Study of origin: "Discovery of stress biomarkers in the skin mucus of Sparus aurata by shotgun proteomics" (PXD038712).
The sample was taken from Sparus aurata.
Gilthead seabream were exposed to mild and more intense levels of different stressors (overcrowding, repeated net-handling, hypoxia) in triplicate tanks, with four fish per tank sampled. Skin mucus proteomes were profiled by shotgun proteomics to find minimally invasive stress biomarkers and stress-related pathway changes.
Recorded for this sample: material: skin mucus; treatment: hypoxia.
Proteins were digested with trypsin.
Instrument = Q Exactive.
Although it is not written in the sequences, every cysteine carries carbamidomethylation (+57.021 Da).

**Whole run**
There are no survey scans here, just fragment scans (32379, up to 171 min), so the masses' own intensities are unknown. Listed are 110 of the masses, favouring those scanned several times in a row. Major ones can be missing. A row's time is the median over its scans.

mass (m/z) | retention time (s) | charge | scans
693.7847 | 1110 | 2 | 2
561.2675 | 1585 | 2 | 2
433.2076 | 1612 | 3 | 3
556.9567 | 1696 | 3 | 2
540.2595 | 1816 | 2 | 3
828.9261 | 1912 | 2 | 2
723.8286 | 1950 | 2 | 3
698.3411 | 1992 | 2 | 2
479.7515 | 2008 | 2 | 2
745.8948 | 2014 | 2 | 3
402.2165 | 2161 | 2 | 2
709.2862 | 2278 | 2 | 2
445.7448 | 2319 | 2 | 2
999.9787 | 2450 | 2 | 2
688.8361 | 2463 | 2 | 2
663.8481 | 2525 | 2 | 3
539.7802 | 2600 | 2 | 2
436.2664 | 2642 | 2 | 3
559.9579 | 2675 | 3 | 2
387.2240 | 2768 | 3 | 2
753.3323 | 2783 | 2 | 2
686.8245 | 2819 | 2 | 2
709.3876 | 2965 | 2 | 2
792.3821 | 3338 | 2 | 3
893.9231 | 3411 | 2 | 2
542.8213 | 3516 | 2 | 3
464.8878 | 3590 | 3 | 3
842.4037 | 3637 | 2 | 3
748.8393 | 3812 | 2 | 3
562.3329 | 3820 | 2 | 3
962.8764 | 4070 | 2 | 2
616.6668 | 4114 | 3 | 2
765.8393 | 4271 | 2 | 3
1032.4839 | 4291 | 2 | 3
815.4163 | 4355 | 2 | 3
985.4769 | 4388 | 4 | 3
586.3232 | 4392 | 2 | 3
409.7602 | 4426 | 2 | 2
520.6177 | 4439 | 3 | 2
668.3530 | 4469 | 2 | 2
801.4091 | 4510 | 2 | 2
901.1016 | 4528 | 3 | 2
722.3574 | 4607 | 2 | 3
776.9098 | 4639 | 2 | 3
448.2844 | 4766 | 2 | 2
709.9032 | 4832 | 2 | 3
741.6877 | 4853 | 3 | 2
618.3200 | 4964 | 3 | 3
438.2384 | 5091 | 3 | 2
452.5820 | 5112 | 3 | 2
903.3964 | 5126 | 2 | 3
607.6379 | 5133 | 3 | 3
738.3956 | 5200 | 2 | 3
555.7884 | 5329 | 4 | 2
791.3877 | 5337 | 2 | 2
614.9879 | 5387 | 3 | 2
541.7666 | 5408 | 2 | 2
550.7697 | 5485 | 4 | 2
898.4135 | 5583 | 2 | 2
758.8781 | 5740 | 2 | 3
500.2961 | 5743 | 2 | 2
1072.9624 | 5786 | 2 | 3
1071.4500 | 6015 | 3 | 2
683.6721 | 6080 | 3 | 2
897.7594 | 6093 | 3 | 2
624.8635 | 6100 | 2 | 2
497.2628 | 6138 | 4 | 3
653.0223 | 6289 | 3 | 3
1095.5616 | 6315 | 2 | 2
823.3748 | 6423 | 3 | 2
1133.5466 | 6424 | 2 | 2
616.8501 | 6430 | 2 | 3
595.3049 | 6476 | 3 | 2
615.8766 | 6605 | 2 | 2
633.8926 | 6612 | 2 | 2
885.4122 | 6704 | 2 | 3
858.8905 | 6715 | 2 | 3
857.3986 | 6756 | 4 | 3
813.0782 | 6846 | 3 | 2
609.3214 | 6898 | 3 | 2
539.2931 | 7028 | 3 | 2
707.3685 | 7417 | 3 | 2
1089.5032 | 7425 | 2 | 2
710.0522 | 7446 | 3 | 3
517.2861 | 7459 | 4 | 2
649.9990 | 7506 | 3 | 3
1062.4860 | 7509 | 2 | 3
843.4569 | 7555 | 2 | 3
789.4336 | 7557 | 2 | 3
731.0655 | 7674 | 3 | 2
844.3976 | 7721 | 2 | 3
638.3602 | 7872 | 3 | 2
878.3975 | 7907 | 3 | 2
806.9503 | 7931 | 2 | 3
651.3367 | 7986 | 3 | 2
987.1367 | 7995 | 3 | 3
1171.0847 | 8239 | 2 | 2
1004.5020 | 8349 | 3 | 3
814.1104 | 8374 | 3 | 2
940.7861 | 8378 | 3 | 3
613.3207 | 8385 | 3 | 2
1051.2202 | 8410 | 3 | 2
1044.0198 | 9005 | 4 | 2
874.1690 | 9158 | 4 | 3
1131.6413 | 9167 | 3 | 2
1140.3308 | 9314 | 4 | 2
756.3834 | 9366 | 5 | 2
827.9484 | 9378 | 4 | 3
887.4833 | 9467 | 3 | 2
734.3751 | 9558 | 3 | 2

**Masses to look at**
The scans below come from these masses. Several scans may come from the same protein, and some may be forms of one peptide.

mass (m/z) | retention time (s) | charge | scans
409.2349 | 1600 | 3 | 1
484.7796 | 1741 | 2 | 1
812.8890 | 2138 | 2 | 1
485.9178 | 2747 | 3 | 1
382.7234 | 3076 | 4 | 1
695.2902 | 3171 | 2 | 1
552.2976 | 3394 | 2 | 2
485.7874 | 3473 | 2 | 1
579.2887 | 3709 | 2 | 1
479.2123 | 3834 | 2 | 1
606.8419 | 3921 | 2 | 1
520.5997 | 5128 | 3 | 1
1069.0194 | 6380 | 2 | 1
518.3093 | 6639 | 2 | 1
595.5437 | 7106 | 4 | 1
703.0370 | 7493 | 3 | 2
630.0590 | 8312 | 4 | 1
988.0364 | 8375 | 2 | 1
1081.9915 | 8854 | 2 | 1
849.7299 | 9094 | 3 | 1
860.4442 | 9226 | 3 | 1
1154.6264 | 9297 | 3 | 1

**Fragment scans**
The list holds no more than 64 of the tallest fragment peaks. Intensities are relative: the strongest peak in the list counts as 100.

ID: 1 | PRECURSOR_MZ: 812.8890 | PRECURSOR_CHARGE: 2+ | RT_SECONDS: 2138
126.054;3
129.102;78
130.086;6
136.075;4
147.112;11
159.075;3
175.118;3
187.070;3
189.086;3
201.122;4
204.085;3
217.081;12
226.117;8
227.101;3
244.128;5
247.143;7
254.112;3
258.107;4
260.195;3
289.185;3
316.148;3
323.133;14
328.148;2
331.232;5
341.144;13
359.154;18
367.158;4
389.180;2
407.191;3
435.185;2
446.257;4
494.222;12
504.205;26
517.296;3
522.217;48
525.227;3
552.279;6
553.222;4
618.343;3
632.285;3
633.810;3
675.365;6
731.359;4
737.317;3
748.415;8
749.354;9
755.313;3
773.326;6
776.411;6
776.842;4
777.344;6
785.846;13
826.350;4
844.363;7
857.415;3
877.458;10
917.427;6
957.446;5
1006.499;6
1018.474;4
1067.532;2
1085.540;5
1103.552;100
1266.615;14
Proposed peptide: DDKYPETTGTADAIK
Confidence in the match: 98%
From: Zgc:162944 (zgc:162944, A0A671UWL9)
Matched peaks:
  129.102 y1-H2O
  130.086 y1-NH3
  136.075 imm Y
  147.112 y1
  159.075 int. TG
  187.070 int. AD
  227.101 int. PE
  244.128 int. DK
  258.107 int. ADA
  260.195 y2
  328.148 int. PET
  331.232 y3
  341.144 b3-H2O
  359.154 b3
  407.191 int. DKY
  446.257 y4
  494.222 a4
  504.205 b4-H2O
  517.296 y5
  522.217 b4
  552.279 y11^2
  618.343 y6
  633.810 y12^2
  675.365 y7
  776.411 y8
  877.458 y9
  1006.499 y10
  1085.540 y11-H2O
  1103.552 y11
  1266.615 y12

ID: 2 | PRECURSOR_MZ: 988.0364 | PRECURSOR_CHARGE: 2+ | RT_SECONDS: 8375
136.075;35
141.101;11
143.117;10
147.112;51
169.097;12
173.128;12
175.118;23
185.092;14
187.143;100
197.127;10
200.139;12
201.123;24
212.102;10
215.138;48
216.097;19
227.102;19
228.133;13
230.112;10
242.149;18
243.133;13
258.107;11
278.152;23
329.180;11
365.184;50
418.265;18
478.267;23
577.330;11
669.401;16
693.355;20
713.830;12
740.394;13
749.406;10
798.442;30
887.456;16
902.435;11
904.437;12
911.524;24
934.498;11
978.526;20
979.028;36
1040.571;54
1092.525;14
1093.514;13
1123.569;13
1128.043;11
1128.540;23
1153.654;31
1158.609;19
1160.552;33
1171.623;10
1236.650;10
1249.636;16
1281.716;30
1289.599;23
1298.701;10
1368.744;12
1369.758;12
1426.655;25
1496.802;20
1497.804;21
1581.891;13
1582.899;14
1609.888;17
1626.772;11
Proposed peptide: unknown

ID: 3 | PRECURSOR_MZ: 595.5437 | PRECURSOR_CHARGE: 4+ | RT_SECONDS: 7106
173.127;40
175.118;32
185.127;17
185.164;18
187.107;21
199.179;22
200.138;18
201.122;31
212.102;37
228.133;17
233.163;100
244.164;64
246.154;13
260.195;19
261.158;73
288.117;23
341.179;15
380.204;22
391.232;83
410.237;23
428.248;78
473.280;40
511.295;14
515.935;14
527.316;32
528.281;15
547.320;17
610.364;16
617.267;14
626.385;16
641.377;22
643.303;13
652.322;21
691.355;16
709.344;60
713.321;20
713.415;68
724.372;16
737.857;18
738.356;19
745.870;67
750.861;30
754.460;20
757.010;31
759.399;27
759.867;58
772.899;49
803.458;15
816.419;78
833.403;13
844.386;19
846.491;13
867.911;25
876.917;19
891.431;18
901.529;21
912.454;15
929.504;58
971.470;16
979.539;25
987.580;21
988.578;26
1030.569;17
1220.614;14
Proposed peptide: GGASVNMFAPNIDQMHVVNHLK
Confidence in the match: 90%
From: Zgc:162944 (zgc:162944, A0A671UWL9)
Matched peaks:
  260.195 y2
  511.295 y4
  610.364 y5
  617.267 b7
  724.372 y12^2
  772.899 y13^2
  846.491 y7
  1220.614 y10

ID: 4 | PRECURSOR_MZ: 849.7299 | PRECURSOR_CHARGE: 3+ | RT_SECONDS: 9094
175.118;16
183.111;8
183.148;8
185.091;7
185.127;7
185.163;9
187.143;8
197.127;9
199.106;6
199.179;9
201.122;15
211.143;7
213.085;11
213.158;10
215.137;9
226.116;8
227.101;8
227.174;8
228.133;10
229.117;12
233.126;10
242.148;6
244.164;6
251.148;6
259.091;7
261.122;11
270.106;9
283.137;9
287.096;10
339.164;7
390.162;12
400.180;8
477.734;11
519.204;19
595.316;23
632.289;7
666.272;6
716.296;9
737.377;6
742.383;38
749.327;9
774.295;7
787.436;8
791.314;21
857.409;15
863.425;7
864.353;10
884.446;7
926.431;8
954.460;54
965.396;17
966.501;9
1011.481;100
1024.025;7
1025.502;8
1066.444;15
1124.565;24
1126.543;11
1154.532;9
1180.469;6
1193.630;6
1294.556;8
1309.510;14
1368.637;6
Proposed peptide: unassigned

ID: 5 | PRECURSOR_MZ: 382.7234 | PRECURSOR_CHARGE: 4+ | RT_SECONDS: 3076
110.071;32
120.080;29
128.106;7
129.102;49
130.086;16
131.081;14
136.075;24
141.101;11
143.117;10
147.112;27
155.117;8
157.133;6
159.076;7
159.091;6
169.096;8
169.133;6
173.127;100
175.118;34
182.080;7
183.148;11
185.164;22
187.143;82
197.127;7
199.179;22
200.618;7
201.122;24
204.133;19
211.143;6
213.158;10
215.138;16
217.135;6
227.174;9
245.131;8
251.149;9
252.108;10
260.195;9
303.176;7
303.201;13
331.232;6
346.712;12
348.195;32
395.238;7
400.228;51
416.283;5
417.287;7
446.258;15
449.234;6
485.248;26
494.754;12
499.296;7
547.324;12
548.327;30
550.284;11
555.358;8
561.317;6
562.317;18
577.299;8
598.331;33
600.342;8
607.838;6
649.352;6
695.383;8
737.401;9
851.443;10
Proposed peptide: TVLLLHNHTVPQR
Confidence in the match: 99%
From: GCN1 activator of EIF2AK4 (GCN1, A0A671VNW3)
Matched peaks:
  110.071 imm H
  173.127 a2
  175.118 y1
  200.618 y3^2
  201.122 b2
  303.176 y2
  400.228 y3
  494.754 y8^2
  499.296 y4
  600.342 y5
  607.838 y10^2
  737.401 y6
  851.443 y7

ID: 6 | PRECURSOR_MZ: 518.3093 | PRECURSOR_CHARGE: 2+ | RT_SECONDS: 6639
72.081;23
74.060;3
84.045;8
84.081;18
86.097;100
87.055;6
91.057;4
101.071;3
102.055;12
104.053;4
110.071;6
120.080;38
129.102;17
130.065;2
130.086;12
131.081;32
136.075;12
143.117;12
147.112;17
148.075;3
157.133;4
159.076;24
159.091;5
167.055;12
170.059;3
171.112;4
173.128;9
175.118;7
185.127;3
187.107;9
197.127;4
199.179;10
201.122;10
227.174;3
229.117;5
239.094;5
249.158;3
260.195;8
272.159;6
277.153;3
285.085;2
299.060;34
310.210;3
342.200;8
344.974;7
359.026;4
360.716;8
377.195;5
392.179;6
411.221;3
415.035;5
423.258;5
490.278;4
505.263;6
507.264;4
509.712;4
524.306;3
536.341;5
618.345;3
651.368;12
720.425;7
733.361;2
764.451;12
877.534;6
Proposed peptide: SALLDLYIK
Confidence in the match: 99%
From: GCN1 activator of EIF2AK4 (GCN1, A0A671VNW3)
Matched peaks:
  84.081 imm K-NH3
  86.097 imm L/I
  129.102 y1-H2O
  130.086 y1-NH3
  131.081 a2
  136.075 imm Y
  147.112 y1
  157.133 int. AL-CO
  159.076 b2
  185.127 int. AL
  199.179 int. LL-CO
  201.122 int. LD-CO
  227.174 int. LL
  229.117 int. LD
  249.158 int. LY-CO
  260.195 y2
  272.159 b3
  277.153 int. LY
  342.200 int. LLD
  392.179 int. DLY
  423.258 y3
  505.263 int. LDLY
  536.341 y4
  651.368 y5
  764.451 y6
  877.534 y7

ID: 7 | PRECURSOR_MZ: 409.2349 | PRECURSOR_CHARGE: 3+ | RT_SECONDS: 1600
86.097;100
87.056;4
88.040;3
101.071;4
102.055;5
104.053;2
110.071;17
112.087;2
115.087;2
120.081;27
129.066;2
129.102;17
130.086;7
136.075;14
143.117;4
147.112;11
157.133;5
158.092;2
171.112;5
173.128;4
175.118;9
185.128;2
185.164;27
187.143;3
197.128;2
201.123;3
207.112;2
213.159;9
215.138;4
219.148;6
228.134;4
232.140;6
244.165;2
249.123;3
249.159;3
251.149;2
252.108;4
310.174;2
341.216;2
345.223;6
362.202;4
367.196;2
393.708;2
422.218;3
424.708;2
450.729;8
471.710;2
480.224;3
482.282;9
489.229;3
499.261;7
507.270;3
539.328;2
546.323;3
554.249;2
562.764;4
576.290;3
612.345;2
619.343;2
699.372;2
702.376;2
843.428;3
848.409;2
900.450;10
Proposed peptide: IVLGGSSIHNTK
Confidence in the match: 99%
From: Vacuolar protein sorting-associated protein 45 (VPS45, A0A671WI12)
Matched peaks:
  86.097 imm L/I
  87.056 imm N
  110.071 imm H
  129.102 y1-H2O
  130.086 y1-NH3
  143.117 int. LG-CO
  147.112 y1
  171.112 int. LG
  173.128 int. SI-CO
  185.164 a2
  201.123 int. SI
  213.159 b2
  228.134 int. LGG
  251.149 int. IH
  252.108 int. HN
  362.202 y3
  393.708 y7^2
  422.218 y8^2
  450.729 y9^2
  499.261 y4
  507.270 y10^2
  612.345 y5
  699.372 y6
  843.428 y8
  900.450 y9
Further peaks fit a co-eluting peptide: VFEDNHHLGR (3+, m/z 408.54): y1 175.118, y2 232.140, y3 345.223, y4 482.282, y5 619.343, y7 848.409

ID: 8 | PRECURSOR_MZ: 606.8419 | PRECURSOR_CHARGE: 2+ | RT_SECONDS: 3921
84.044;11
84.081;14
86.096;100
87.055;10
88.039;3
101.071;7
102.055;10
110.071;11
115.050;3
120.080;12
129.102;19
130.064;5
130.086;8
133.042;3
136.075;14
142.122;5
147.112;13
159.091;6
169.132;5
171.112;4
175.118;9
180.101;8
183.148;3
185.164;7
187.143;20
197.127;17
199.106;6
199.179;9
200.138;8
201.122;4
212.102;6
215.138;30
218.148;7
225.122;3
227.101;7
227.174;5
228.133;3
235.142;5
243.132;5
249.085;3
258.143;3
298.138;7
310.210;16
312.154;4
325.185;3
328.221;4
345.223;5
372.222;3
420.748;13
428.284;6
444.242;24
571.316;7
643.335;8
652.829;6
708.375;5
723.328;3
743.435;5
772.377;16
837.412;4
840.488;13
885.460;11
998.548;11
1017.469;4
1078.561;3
Proposed peptide: LTLLEAQPEAK
Confidence in the match: 90%
From: GCN1 activator of EIF2AK4 (GCN1, A0A671VNW3)
Matched peaks:
  84.044 imm E-H2O
  84.081 imm K-NH3
  86.096 imm L/I
  101.071 imm Q
  102.055 imm E
  129.102 y1-H2O
  130.086 y1-NH3
  147.112 y1
  187.143 a2
  197.127 b2-H2O
  199.106 int. PE-CO
  199.179 int. LL-CO
  200.138 y2-H2O
  201.122 y2-NH3
  215.138 b2
  218.148 y2
  225.122 int. LE-H2O
  227.101 int. PE
  227.174 int. LL
  243.132 int. LE
  298.138 int. PEA
  310.210 b3-H2O
  328.221 b3
  444.242 y4
  643.335 y6
  772.377 y7
  885.460 y8
  998.548 y9

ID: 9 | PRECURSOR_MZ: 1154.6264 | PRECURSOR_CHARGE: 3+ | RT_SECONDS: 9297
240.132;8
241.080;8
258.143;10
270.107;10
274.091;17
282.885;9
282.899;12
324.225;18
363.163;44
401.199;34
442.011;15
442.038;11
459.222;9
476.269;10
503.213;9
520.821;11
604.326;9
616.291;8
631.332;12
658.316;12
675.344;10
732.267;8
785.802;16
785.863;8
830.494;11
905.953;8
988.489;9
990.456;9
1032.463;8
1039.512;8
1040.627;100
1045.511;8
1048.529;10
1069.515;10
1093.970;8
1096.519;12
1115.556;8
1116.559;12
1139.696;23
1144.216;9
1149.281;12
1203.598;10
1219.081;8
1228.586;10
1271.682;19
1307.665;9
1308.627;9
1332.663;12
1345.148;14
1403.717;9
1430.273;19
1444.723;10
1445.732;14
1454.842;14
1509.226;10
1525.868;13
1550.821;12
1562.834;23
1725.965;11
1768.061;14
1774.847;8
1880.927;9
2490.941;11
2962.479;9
Proposed peptide: QAYLQAMLGAFRGDTLAQASDLVPLLLQTVEK with an M+1 precursor
Confidence in the match: 90%
From: GCN1 activator of EIF2AK4 (GCN1, A0A671VNW3)
Matched peaks:
  258.143 y2-H2O
  324.225 int. PLL
  363.163 b3
  401.199 int. DTLA
  459.222 b4-NH3
  476.269 y4
  520.821 y9^2
  604.326 y5
  658.316 b6-NH3
  675.344 b6
  830.494 y7
  1040.627 y9
  1096.519 b21-NH3^2
  1139.696 y10
  1271.682 y24^2
  1307.665 b25-NH3^2
  1332.663 b12-H2O
  1454.842 y13
  1525.868 y14

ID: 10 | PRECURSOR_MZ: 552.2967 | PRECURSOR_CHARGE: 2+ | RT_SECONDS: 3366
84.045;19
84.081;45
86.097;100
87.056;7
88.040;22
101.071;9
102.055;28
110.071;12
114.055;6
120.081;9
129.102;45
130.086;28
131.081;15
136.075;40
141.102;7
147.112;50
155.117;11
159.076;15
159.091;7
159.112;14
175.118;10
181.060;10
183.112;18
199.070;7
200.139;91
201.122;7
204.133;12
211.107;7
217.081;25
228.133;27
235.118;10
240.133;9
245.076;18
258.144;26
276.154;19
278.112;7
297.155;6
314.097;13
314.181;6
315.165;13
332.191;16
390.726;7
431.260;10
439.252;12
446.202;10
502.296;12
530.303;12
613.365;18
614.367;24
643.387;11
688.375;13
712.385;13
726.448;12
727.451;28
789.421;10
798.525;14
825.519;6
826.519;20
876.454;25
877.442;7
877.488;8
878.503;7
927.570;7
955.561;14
Proposed peptide: NLSTWAVQGK
Confidence in the match: 99%
From: Zgc:162944 (zgc:162944, A0A671UWL9)
Matched peaks:
  84.045 imm Q-NH3
  84.081 imm K-NH3
  86.097 imm L/I
  87.056 a1
  101.071 imm Q
  129.102 y1-H2O
  130.086 y1-NH3
  147.112 y1
  159.091 imm W
  200.139 a2
  204.133 y2
  211.107 b2-NH3
  228.133 b2
  297.155 b3-H2O
  314.181 y3-H2O
  315.165 b3
  332.191 y3
  431.260 y4
  446.202 int. STWA
  502.296 y5
  688.375 y6
  789.421 y7
  876.454 y8

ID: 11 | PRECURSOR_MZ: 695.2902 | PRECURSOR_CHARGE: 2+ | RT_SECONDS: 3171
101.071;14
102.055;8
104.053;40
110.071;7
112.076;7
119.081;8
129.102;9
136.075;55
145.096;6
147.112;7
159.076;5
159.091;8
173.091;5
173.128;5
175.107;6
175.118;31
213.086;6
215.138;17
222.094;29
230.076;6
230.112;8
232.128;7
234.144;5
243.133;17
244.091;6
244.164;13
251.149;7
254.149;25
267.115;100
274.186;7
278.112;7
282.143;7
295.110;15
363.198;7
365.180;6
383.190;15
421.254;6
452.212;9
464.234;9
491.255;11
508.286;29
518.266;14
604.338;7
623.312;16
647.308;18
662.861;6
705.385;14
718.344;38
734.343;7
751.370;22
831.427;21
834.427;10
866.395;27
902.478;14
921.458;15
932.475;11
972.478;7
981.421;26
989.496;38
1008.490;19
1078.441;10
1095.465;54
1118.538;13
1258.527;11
Proposed peptide: MYNDDQDSFVR
Confidence in the match: 99%
From: Bryoporin-like (LOC115571286, A0A671XID9)
Matched peaks:
  101.071 imm Q
  104.053 imm M
  136.075 imm Y
  175.118 y1
  230.076 int. ND
  244.091 int. DQ
  267.115 a2
  274.186 y2
  278.112 int. YN
  295.110 b2
  421.254 y3
  491.255 y4-NH3
  508.286 y4
  623.312 y5
  734.343 y6-NH3
  751.370 y6
  866.395 y7
  981.421 y8
  1078.441 y9-NH3
  1095.465 y9
  1258.527 y10
Further peaks fit a co-eluting peptide: ASLEGTLAETQNR (2+, m/z 695.35): b2 159.076, y4 518.266, y5 647.308, y6 718.344, y7 831.427, y8 932.475, y9 989.496, y10 1118.538

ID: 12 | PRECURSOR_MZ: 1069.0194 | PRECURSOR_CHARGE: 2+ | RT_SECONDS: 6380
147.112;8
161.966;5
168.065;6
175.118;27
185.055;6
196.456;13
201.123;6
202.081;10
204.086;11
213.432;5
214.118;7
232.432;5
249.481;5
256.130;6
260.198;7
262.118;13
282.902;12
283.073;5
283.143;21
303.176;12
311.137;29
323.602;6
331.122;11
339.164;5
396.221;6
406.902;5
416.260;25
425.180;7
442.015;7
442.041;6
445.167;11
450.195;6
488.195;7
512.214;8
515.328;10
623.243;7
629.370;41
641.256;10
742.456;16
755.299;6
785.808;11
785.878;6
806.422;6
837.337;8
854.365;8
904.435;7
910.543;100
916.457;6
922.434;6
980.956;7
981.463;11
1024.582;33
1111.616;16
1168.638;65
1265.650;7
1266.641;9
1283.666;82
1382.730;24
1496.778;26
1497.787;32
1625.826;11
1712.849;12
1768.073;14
Proposed peptide: YFNSENVDGSNPALNVLQR
Confidence in the match: 99%
From: E3 ubiquitin-protein ligase (TRIP12, A0A671XKT8)
Matched peaks:
  175.118 y1
  202.081 int. NS
  214.118 int. NV
  262.118 int. FN
  283.143 a2
  303.176 y2
  311.137 b2
  331.122 int. NSE
  396.221 int. NPAL
  416.260 y3
  425.180 b3
  445.167 int. NSEN
  512.214 b4
  515.328 y4
  623.243 b5-H2O
  629.370 y5
  641.256 b5
  742.456 y6
  755.299 b6
  837.337 b7-NH3
  854.365 b7
  910.543 y8
  1024.582 y9
  1111.616 y10
  1168.638 y11
  1265.650 y12-H2O
  1266.641 y12-NH3
  1283.666 y12
  1382.730 y13
  1496.778 y14
  1497.787 y14 M+1
  1625.826 y15
  1712.849 y16

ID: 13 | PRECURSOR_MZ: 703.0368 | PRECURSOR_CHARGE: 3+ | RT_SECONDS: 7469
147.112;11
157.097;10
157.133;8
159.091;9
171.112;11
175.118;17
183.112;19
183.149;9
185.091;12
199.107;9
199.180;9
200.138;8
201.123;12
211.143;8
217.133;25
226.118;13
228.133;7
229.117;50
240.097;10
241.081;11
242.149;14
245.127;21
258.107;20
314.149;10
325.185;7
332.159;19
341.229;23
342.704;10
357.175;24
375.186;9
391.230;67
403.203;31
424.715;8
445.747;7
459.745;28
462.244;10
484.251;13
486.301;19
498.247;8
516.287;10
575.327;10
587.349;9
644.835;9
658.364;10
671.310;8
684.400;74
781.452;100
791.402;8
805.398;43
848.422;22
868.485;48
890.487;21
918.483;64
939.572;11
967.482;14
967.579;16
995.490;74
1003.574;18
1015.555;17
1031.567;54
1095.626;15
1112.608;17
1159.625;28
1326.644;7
Proposed peptide: PQVHLESGFPFSPPTPTLR
Confidence in the match: 99%
From: Bryoporin-like (LOC115571286, A0A671XID9)
Matched peaks:
  157.097 int. SP-CO
  171.112 int. PT-CO
  175.118 y1
  185.091 int. SP
  199.107 int. PT
  200.138 int. QV-CO
  217.133 int. FP-CO
  226.118 b2
  228.133 int. QV
  245.127 int. FP
  314.149 int. PFS-H2O
  325.185 b3
  332.159 int. PFS
  342.704 y6^2
  391.230 y7^2
  424.715 b8^2
  462.244 b4
  486.301 y4
  498.247 b9^2
  575.327 b5
  587.349 y5
  684.400 y6
  781.452 y7
  791.402 b7
  848.422 b8
  868.485 y8
  995.490 b9
  1015.555 y9
  1112.608 y10
  1326.644 b12

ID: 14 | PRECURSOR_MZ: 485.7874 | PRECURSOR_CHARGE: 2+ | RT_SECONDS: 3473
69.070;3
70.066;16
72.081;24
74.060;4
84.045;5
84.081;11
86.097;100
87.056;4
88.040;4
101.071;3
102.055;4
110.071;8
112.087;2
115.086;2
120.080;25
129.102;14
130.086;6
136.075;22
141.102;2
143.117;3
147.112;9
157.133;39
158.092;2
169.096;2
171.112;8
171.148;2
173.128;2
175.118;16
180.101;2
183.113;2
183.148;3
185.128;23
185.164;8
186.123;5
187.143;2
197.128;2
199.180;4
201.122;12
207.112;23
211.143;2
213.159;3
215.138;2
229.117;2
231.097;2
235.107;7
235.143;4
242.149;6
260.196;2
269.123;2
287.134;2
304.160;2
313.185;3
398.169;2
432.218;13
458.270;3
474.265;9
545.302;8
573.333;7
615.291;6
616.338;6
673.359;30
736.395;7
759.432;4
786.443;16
Proposed peptide: AIIGALGAER
Confidence in the match: 99%
From: GCN1 activator of EIF2AK4 (GCN1, A0A671VNW3)
Matched peaks:
  84.045 imm E-H2O
  86.097 imm L/I
  102.055 imm E
  112.087 imm R-NH3
  143.117 int. IG-CO
  157.133 a2
  158.092 y1-NH3
  171.112 int. IG
  175.118 y1
  185.128 b2
  242.149 int. IGA
  287.134 y2-NH3
  304.160 y2
  313.185 int. ALGA
  432.218 y4
  545.302 y5
  616.338 y6
  673.359 y7
  786.443 y8

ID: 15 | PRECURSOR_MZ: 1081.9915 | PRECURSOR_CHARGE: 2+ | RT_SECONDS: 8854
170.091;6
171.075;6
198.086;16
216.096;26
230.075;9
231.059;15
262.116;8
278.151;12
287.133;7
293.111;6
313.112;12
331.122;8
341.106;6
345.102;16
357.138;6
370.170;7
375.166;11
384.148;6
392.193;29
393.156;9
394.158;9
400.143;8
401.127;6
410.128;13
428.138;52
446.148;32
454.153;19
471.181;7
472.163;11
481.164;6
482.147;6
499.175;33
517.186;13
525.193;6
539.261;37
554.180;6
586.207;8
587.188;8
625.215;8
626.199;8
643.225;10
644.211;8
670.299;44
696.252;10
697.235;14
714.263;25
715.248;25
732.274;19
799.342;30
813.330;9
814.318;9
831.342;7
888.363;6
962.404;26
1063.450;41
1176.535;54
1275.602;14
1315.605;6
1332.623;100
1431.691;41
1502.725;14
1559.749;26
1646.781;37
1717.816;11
Proposed peptide: DDNTASGAVGVLTYEMFNMK
Confidence in the match: 99%
From: Bryoporin-like (LOC115571286, A0A671XID9)
Matched peaks:
  198.086 int. NT-H2O
  216.096 int. NT
  230.075 int. DN
  231.059 b2
  262.116 int. FN
  278.151 y2
  287.133 int. NTA
  293.111 int. YE
  313.112 int. DNT-H2O
  331.122 int. DNT
  345.102 b3
  375.166 y3-NH3
  392.193 y3
  393.156 int. MFN
  394.158 int. TYE
  428.138 b4-H2O
  446.148 b4
  499.175 b5-H2O
  517.186 b5
  539.261 y4
  586.207 b6-H2O
  587.188 b6-NH3
  643.225 b7-H2O
  644.211 b7-NH3
  670.299 y5
  714.263 b8-H2O
  715.248 b8-NH3
  732.274 b8
  799.342 y6
  813.330 b9-H2O
  814.318 b9-NH3
  831.342 b9
  888.363 b10
  962.404 y7
  1063.450 y8
  1176.535 y9
  1275.602 y10
  1315.605 y11-NH3
  1332.623 y11
  1431.691 y12
  1502.725 y13
  1559.749 y14
  1646.781 y15
  1717.816 y16

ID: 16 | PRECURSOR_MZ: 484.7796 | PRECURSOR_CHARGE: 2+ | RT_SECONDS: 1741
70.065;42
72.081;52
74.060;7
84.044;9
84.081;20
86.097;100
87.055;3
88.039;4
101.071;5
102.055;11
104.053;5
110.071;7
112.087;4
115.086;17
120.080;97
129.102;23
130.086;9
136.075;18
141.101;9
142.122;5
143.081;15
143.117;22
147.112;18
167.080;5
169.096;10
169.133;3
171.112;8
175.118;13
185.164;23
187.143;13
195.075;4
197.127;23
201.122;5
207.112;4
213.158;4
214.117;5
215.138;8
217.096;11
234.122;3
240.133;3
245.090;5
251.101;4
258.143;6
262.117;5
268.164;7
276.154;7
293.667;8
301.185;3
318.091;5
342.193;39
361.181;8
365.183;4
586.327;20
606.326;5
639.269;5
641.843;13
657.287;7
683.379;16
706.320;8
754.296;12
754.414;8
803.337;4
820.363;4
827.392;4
Proposed peptide: LTAPPVNTR
Confidence in the match: 98%
From: GCN1 activator of EIF2AK4 (GCN1, A0A671VNW3)
Matched peaks:
  70.065 imm P
  72.081 imm V
  74.060 imm T
  86.097 imm L/I
  87.055 imm N
  112.087 imm R-NH3
  141.101 int. AP-CO
  169.096 int. AP
  175.118 y1
  187.143 a2
  197.127 b2-H2O
  214.117 int. VN
  215.138 b2
  268.164 b3-H2O
  293.667 y5^2
  342.193 y6^2
  586.327 y5
  683.379 y6
  754.414 y7

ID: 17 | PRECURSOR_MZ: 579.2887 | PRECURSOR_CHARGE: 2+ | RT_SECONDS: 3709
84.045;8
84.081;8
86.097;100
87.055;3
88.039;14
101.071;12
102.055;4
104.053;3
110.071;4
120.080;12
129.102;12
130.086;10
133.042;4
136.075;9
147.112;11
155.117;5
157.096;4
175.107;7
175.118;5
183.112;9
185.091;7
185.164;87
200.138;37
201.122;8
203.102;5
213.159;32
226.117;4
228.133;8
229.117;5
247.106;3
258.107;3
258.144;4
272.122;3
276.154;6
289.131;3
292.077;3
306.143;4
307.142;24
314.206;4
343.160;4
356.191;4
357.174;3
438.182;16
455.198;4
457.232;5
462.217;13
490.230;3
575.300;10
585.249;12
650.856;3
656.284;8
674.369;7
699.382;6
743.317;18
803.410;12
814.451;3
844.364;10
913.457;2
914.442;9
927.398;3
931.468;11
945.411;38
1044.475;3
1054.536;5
Proposed peptide: LVTTSAFMCK
Confidence in the match: 99%
From: Zgc:162944 (zgc:162944, A0A671UWL9)
Matched peaks:
  84.081 imm K-NH3
  86.097 imm L/I
  104.053 imm M
  120.080 imm F
  129.102 y1-H2O
  130.086 y1-NH3
  133.042 imm C(cam)
  147.112 y1
  175.107 int. TT-CO
  183.112 int. VT-H2O
  185.091 int. TT-H2O
  185.164 a2
  201.122 int. VT
  203.102 int. TT
  213.159 b2
  289.131 y2-H2O
  292.077 int. MC
  306.143 int. SAF
  307.142 y2
  314.206 b3
  438.182 y3
  585.249 y4
  656.284 y5
  743.317 y6
  844.364 y7
  927.398 y8-H2O
  945.411 y8
  1044.475 y9
Further peaks fit a co-eluting peptide: NLQEVLGEEK (2+, m/z 579.80): b2 228.133, y2 276.154, b3 356.191, y4 462.217, y5 575.300, y6 674.369, y7 803.410, y8 931.468

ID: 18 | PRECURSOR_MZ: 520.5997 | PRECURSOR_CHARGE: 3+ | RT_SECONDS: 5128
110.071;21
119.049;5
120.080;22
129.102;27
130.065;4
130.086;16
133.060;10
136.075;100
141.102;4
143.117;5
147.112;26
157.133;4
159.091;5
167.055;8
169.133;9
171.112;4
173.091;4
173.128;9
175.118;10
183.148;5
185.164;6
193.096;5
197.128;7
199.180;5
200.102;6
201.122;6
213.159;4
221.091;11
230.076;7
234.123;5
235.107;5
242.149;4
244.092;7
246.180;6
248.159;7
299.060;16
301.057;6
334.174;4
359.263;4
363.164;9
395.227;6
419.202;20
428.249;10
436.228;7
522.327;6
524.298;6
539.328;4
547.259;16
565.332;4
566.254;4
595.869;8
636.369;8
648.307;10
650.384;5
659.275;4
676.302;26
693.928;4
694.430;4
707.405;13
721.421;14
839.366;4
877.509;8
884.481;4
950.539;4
Proposed peptide: RFDQEYAQYLVK
Confidence in the match: 99%
From: STAM binding protein b (STAMBP, A0A671U357)
Matched peaks:
  120.080 imm F
  129.102 y1-H2O
  130.086 y1-NH3
  136.075 imm Y
  147.112 y1
  185.164 int. LV-CO
  200.102 int. AQ
  213.159 int. LV
  235.107 int. YA
  244.092 int. DQ
  246.180 y2
  359.263 y3
  363.164 int. YAQ
  419.202 b3
  522.327 y4
  547.259 b4
  648.307 a5
  650.384 y5
  659.275 b5-NH3
  676.302 b5
  721.421 y6
  839.366 b6
  884.481 y7

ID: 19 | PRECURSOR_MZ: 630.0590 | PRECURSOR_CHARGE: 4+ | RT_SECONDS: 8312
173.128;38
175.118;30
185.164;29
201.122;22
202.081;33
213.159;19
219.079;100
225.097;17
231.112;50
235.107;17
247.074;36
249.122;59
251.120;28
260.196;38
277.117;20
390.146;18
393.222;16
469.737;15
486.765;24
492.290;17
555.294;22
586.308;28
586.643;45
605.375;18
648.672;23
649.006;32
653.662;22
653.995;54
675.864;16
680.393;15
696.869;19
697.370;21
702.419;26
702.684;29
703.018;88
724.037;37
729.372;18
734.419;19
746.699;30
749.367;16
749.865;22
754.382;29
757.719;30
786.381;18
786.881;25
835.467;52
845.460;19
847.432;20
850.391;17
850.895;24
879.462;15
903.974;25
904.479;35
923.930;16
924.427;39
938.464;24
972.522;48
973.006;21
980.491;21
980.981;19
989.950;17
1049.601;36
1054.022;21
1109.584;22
Proposed peptide: DMTPEHLDDILQHHTEIVFAR
Confidence in the match: 99%
From: Sodium/potassium-transporting ATPase subunit alpha (ATP1A1, A0A671YXF5)
Matched peaks:
  175.118 y1
  219.079 a2
  247.074 b2
  393.222 y3
  486.765 y8^2
  492.290 y4
  555.294 y9^2
  605.375 y5
  648.672 y16^3
  649.006 y16^3 M+1
  675.864 y11^2
  724.037 y18^3
  734.419 y6
  757.719 y19^3
  835.467 y7
  847.432 y14^2
  903.974 y15^2
  904.479 y15^2 M+1
  972.522 y8
  1109.584 y9

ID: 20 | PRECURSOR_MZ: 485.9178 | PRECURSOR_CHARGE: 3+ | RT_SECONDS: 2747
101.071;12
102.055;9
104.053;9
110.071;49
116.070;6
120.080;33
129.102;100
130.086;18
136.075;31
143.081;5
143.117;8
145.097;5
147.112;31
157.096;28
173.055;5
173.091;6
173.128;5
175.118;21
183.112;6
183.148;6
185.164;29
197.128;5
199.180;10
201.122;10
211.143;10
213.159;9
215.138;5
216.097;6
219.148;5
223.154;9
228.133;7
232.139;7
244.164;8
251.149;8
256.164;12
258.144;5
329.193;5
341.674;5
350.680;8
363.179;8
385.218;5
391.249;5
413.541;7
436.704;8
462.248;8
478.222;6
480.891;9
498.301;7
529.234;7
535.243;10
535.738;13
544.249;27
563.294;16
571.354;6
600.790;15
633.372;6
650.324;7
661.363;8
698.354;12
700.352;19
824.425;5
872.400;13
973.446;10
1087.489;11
Proposed peptide: GVVINTGDHTVMGR
Confidence in the match: 99%
From: Sodium/potassium-transporting ATPase subunit alpha (ATP1A1, A0A671YXF5)
Matched peaks:
  104.053 imm M
  110.071 imm H
  129.102 a2
  157.096 b2
  173.055 int. GD
  173.128 int. TV-CO
  175.118 y1
  183.112 int. TV-H2O
  185.164 int. VI-CO
  201.122 int. TV
  213.159 int. VI
  216.097 int. NT
  228.133 int. IN
  232.139 y2
  256.164 b3
  341.674 y6-H2O^2
  350.680 y6^2
  363.179 y3
  436.704 y8^2
  462.248 y4
  478.222 y9-H2O^2
  535.243 y10-H2O^2
  535.738 y10-NH3^2
  544.249 y10^2
  563.294 y5
  600.790 y11^2
  650.324 y12^2
  700.352 y6
  872.400 y8
  973.446 y9
  1087.489 y10

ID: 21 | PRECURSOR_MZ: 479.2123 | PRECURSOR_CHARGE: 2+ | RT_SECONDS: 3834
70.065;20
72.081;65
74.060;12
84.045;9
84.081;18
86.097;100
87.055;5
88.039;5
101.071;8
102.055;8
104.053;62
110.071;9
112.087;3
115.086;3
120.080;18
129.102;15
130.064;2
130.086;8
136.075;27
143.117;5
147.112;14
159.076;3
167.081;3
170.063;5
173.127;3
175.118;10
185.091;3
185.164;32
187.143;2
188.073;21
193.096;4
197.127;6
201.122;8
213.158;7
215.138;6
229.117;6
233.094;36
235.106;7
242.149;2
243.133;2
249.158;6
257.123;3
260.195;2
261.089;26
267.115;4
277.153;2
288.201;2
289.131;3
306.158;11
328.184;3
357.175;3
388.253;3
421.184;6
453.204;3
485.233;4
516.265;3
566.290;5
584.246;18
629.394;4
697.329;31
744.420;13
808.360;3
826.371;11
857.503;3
Proposed peptide: MELYDRM
Confidence in the match: 99%
From: Bryoporin-like (LOC115571286, A0A671XID9)
Matched peaks:
  84.045 imm E-H2O
  86.097 imm L/I
  88.039 imm D
  102.055 imm E
  104.053 imm M
  112.087 imm R-NH3
  136.075 imm Y
  215.138 int. EL-CO
  233.094 a2
  243.133 int. EL
  249.158 int. LY-CO
  261.089 b2
  277.153 int. LY
  289.131 y2-NH3
  306.158 y2
  421.184 y3
  584.246 y4
  697.329 y5
  808.360 b6
  826.371 y6

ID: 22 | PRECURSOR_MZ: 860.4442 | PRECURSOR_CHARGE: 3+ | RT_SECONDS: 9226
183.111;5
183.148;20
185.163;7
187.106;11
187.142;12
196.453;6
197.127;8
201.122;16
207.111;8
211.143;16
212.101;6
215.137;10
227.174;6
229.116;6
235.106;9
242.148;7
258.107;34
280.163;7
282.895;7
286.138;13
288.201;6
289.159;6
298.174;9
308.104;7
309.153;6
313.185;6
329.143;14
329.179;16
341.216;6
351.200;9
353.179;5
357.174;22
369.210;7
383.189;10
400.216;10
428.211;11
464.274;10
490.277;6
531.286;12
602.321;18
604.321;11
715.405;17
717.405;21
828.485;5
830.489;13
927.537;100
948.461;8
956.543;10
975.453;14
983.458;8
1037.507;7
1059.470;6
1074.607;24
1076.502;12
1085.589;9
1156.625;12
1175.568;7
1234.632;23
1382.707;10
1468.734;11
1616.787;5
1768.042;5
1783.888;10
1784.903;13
Proposed peptide: AADVAPLSAPAFSFCFPLLNAMLR
Confidence in the match: 99%
From: GCN1 activator of EIF2AK4 (GCN1, A0A671VNW3)
Matched peaks:
  258.107 b3
  280.163 int. PLS-H2O
  286.138 int. ADV
  288.201 y2
  298.174 int. PLS
  329.179 a4
  341.216 int. LLN
  357.174 b4
  369.210 int. APLS
  383.189 int. DVAP
  400.216 a5
  428.211 b5
  464.274 y8^2
  490.277 y4
  604.321 y5
  717.405 y6
  830.489 y7
  927.537 y8
  1074.607 y9
  1234.632 y10
  1468.734 y12
  1783.888 y15
  1784.903 y15 M+1

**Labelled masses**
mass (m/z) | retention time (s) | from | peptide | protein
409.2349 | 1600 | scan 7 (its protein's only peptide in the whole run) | IVLGGSSIHNTK | VPS45 (rests on one peptide)
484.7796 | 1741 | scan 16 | LTAPPVNTR | GCN1
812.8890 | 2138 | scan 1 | DDKYPETTGTADAIK | Zgc:162944 (A0A671UWL9)
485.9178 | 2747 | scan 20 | GVVINTGDHTVMGR | ATP1A1
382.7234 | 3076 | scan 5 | TVLLLHNHTVPQR | GCN1
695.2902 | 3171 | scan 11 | MYNDDQDSFVR | Bryoporin-like (A0A671XID9)
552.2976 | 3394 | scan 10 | NLSTWAVQGK | Zgc:162944 (A0A671UWL9)
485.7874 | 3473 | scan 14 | AIIGALGAER | GCN1
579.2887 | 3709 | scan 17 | LVTTSAFMCK | Zgc:162944 (A0A671UWL9)
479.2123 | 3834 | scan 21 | MELYDRM | Bryoporin-like (A0A671XID9)
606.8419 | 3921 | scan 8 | LTLLEAQPEAK | GCN1
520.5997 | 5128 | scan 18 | RFDQEYAQYLVK | STAMBP
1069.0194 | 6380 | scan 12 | YFNSENVDGSNPALNVLQR | TRIP12
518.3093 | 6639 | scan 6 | SALLDLYIK | GCN1
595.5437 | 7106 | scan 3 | GGASVNMFAPNIDQMHVVNHLK | Zgc:162944 (A0A671UWL9)
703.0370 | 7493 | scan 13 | PQVHLESGFPFSPPTPTLR | Bryoporin-like (A0A671XID9)
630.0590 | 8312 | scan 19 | DMTPEHLDDILQHHTEIVFAR | ATP1A1
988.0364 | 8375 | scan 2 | unlabelled | -
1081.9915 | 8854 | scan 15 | DDNTASGAVGVLTYEMFNMK | Bryoporin-like (A0A671XID9)
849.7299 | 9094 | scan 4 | unlabelled | -
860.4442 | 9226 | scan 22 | AADVAPLSAPAFSFCFPLLNAMLR | GCN1
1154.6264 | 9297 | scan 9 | QAYLQAMLGAFRGDTLAQASDLVPLLLQTVEK with an M+1 precursor | GCN1

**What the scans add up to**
- Scans 1, 3, 10 and 17: 4 peptides of Zgc:162944 (zgc:162944, A0A671UWL9). These scans cover residues 63-84, 131-140, 188-202 and 224-233 of its 254 residues.
- Scans 5, 6, 8, 9, 14, 16 and 22: 7 peptides of GCN1 activator of EIF2AK4 (GCN1, A0A671VNW3). These scans cover residues 216-224, 439-470, 494-504, 938-950, 954-977, 1858-1867 and 2070-2078 of its 2656 residues.
- Scans 11, 13, 15 and 21: 4 peptides of Bryoporin-like (LOC115571286, A0A671XID9). These scans cover residues 34-52, 64-83, 127-137 and 168-174 of its 174 residues.
- Scans 19 and 20: 2 peptides of Sodium/potassium-transporting ATPase subunit alpha (ATP1A1, A0A671YXF5). These scans cover residues 255-268 and 671-691 of its 1064 residues.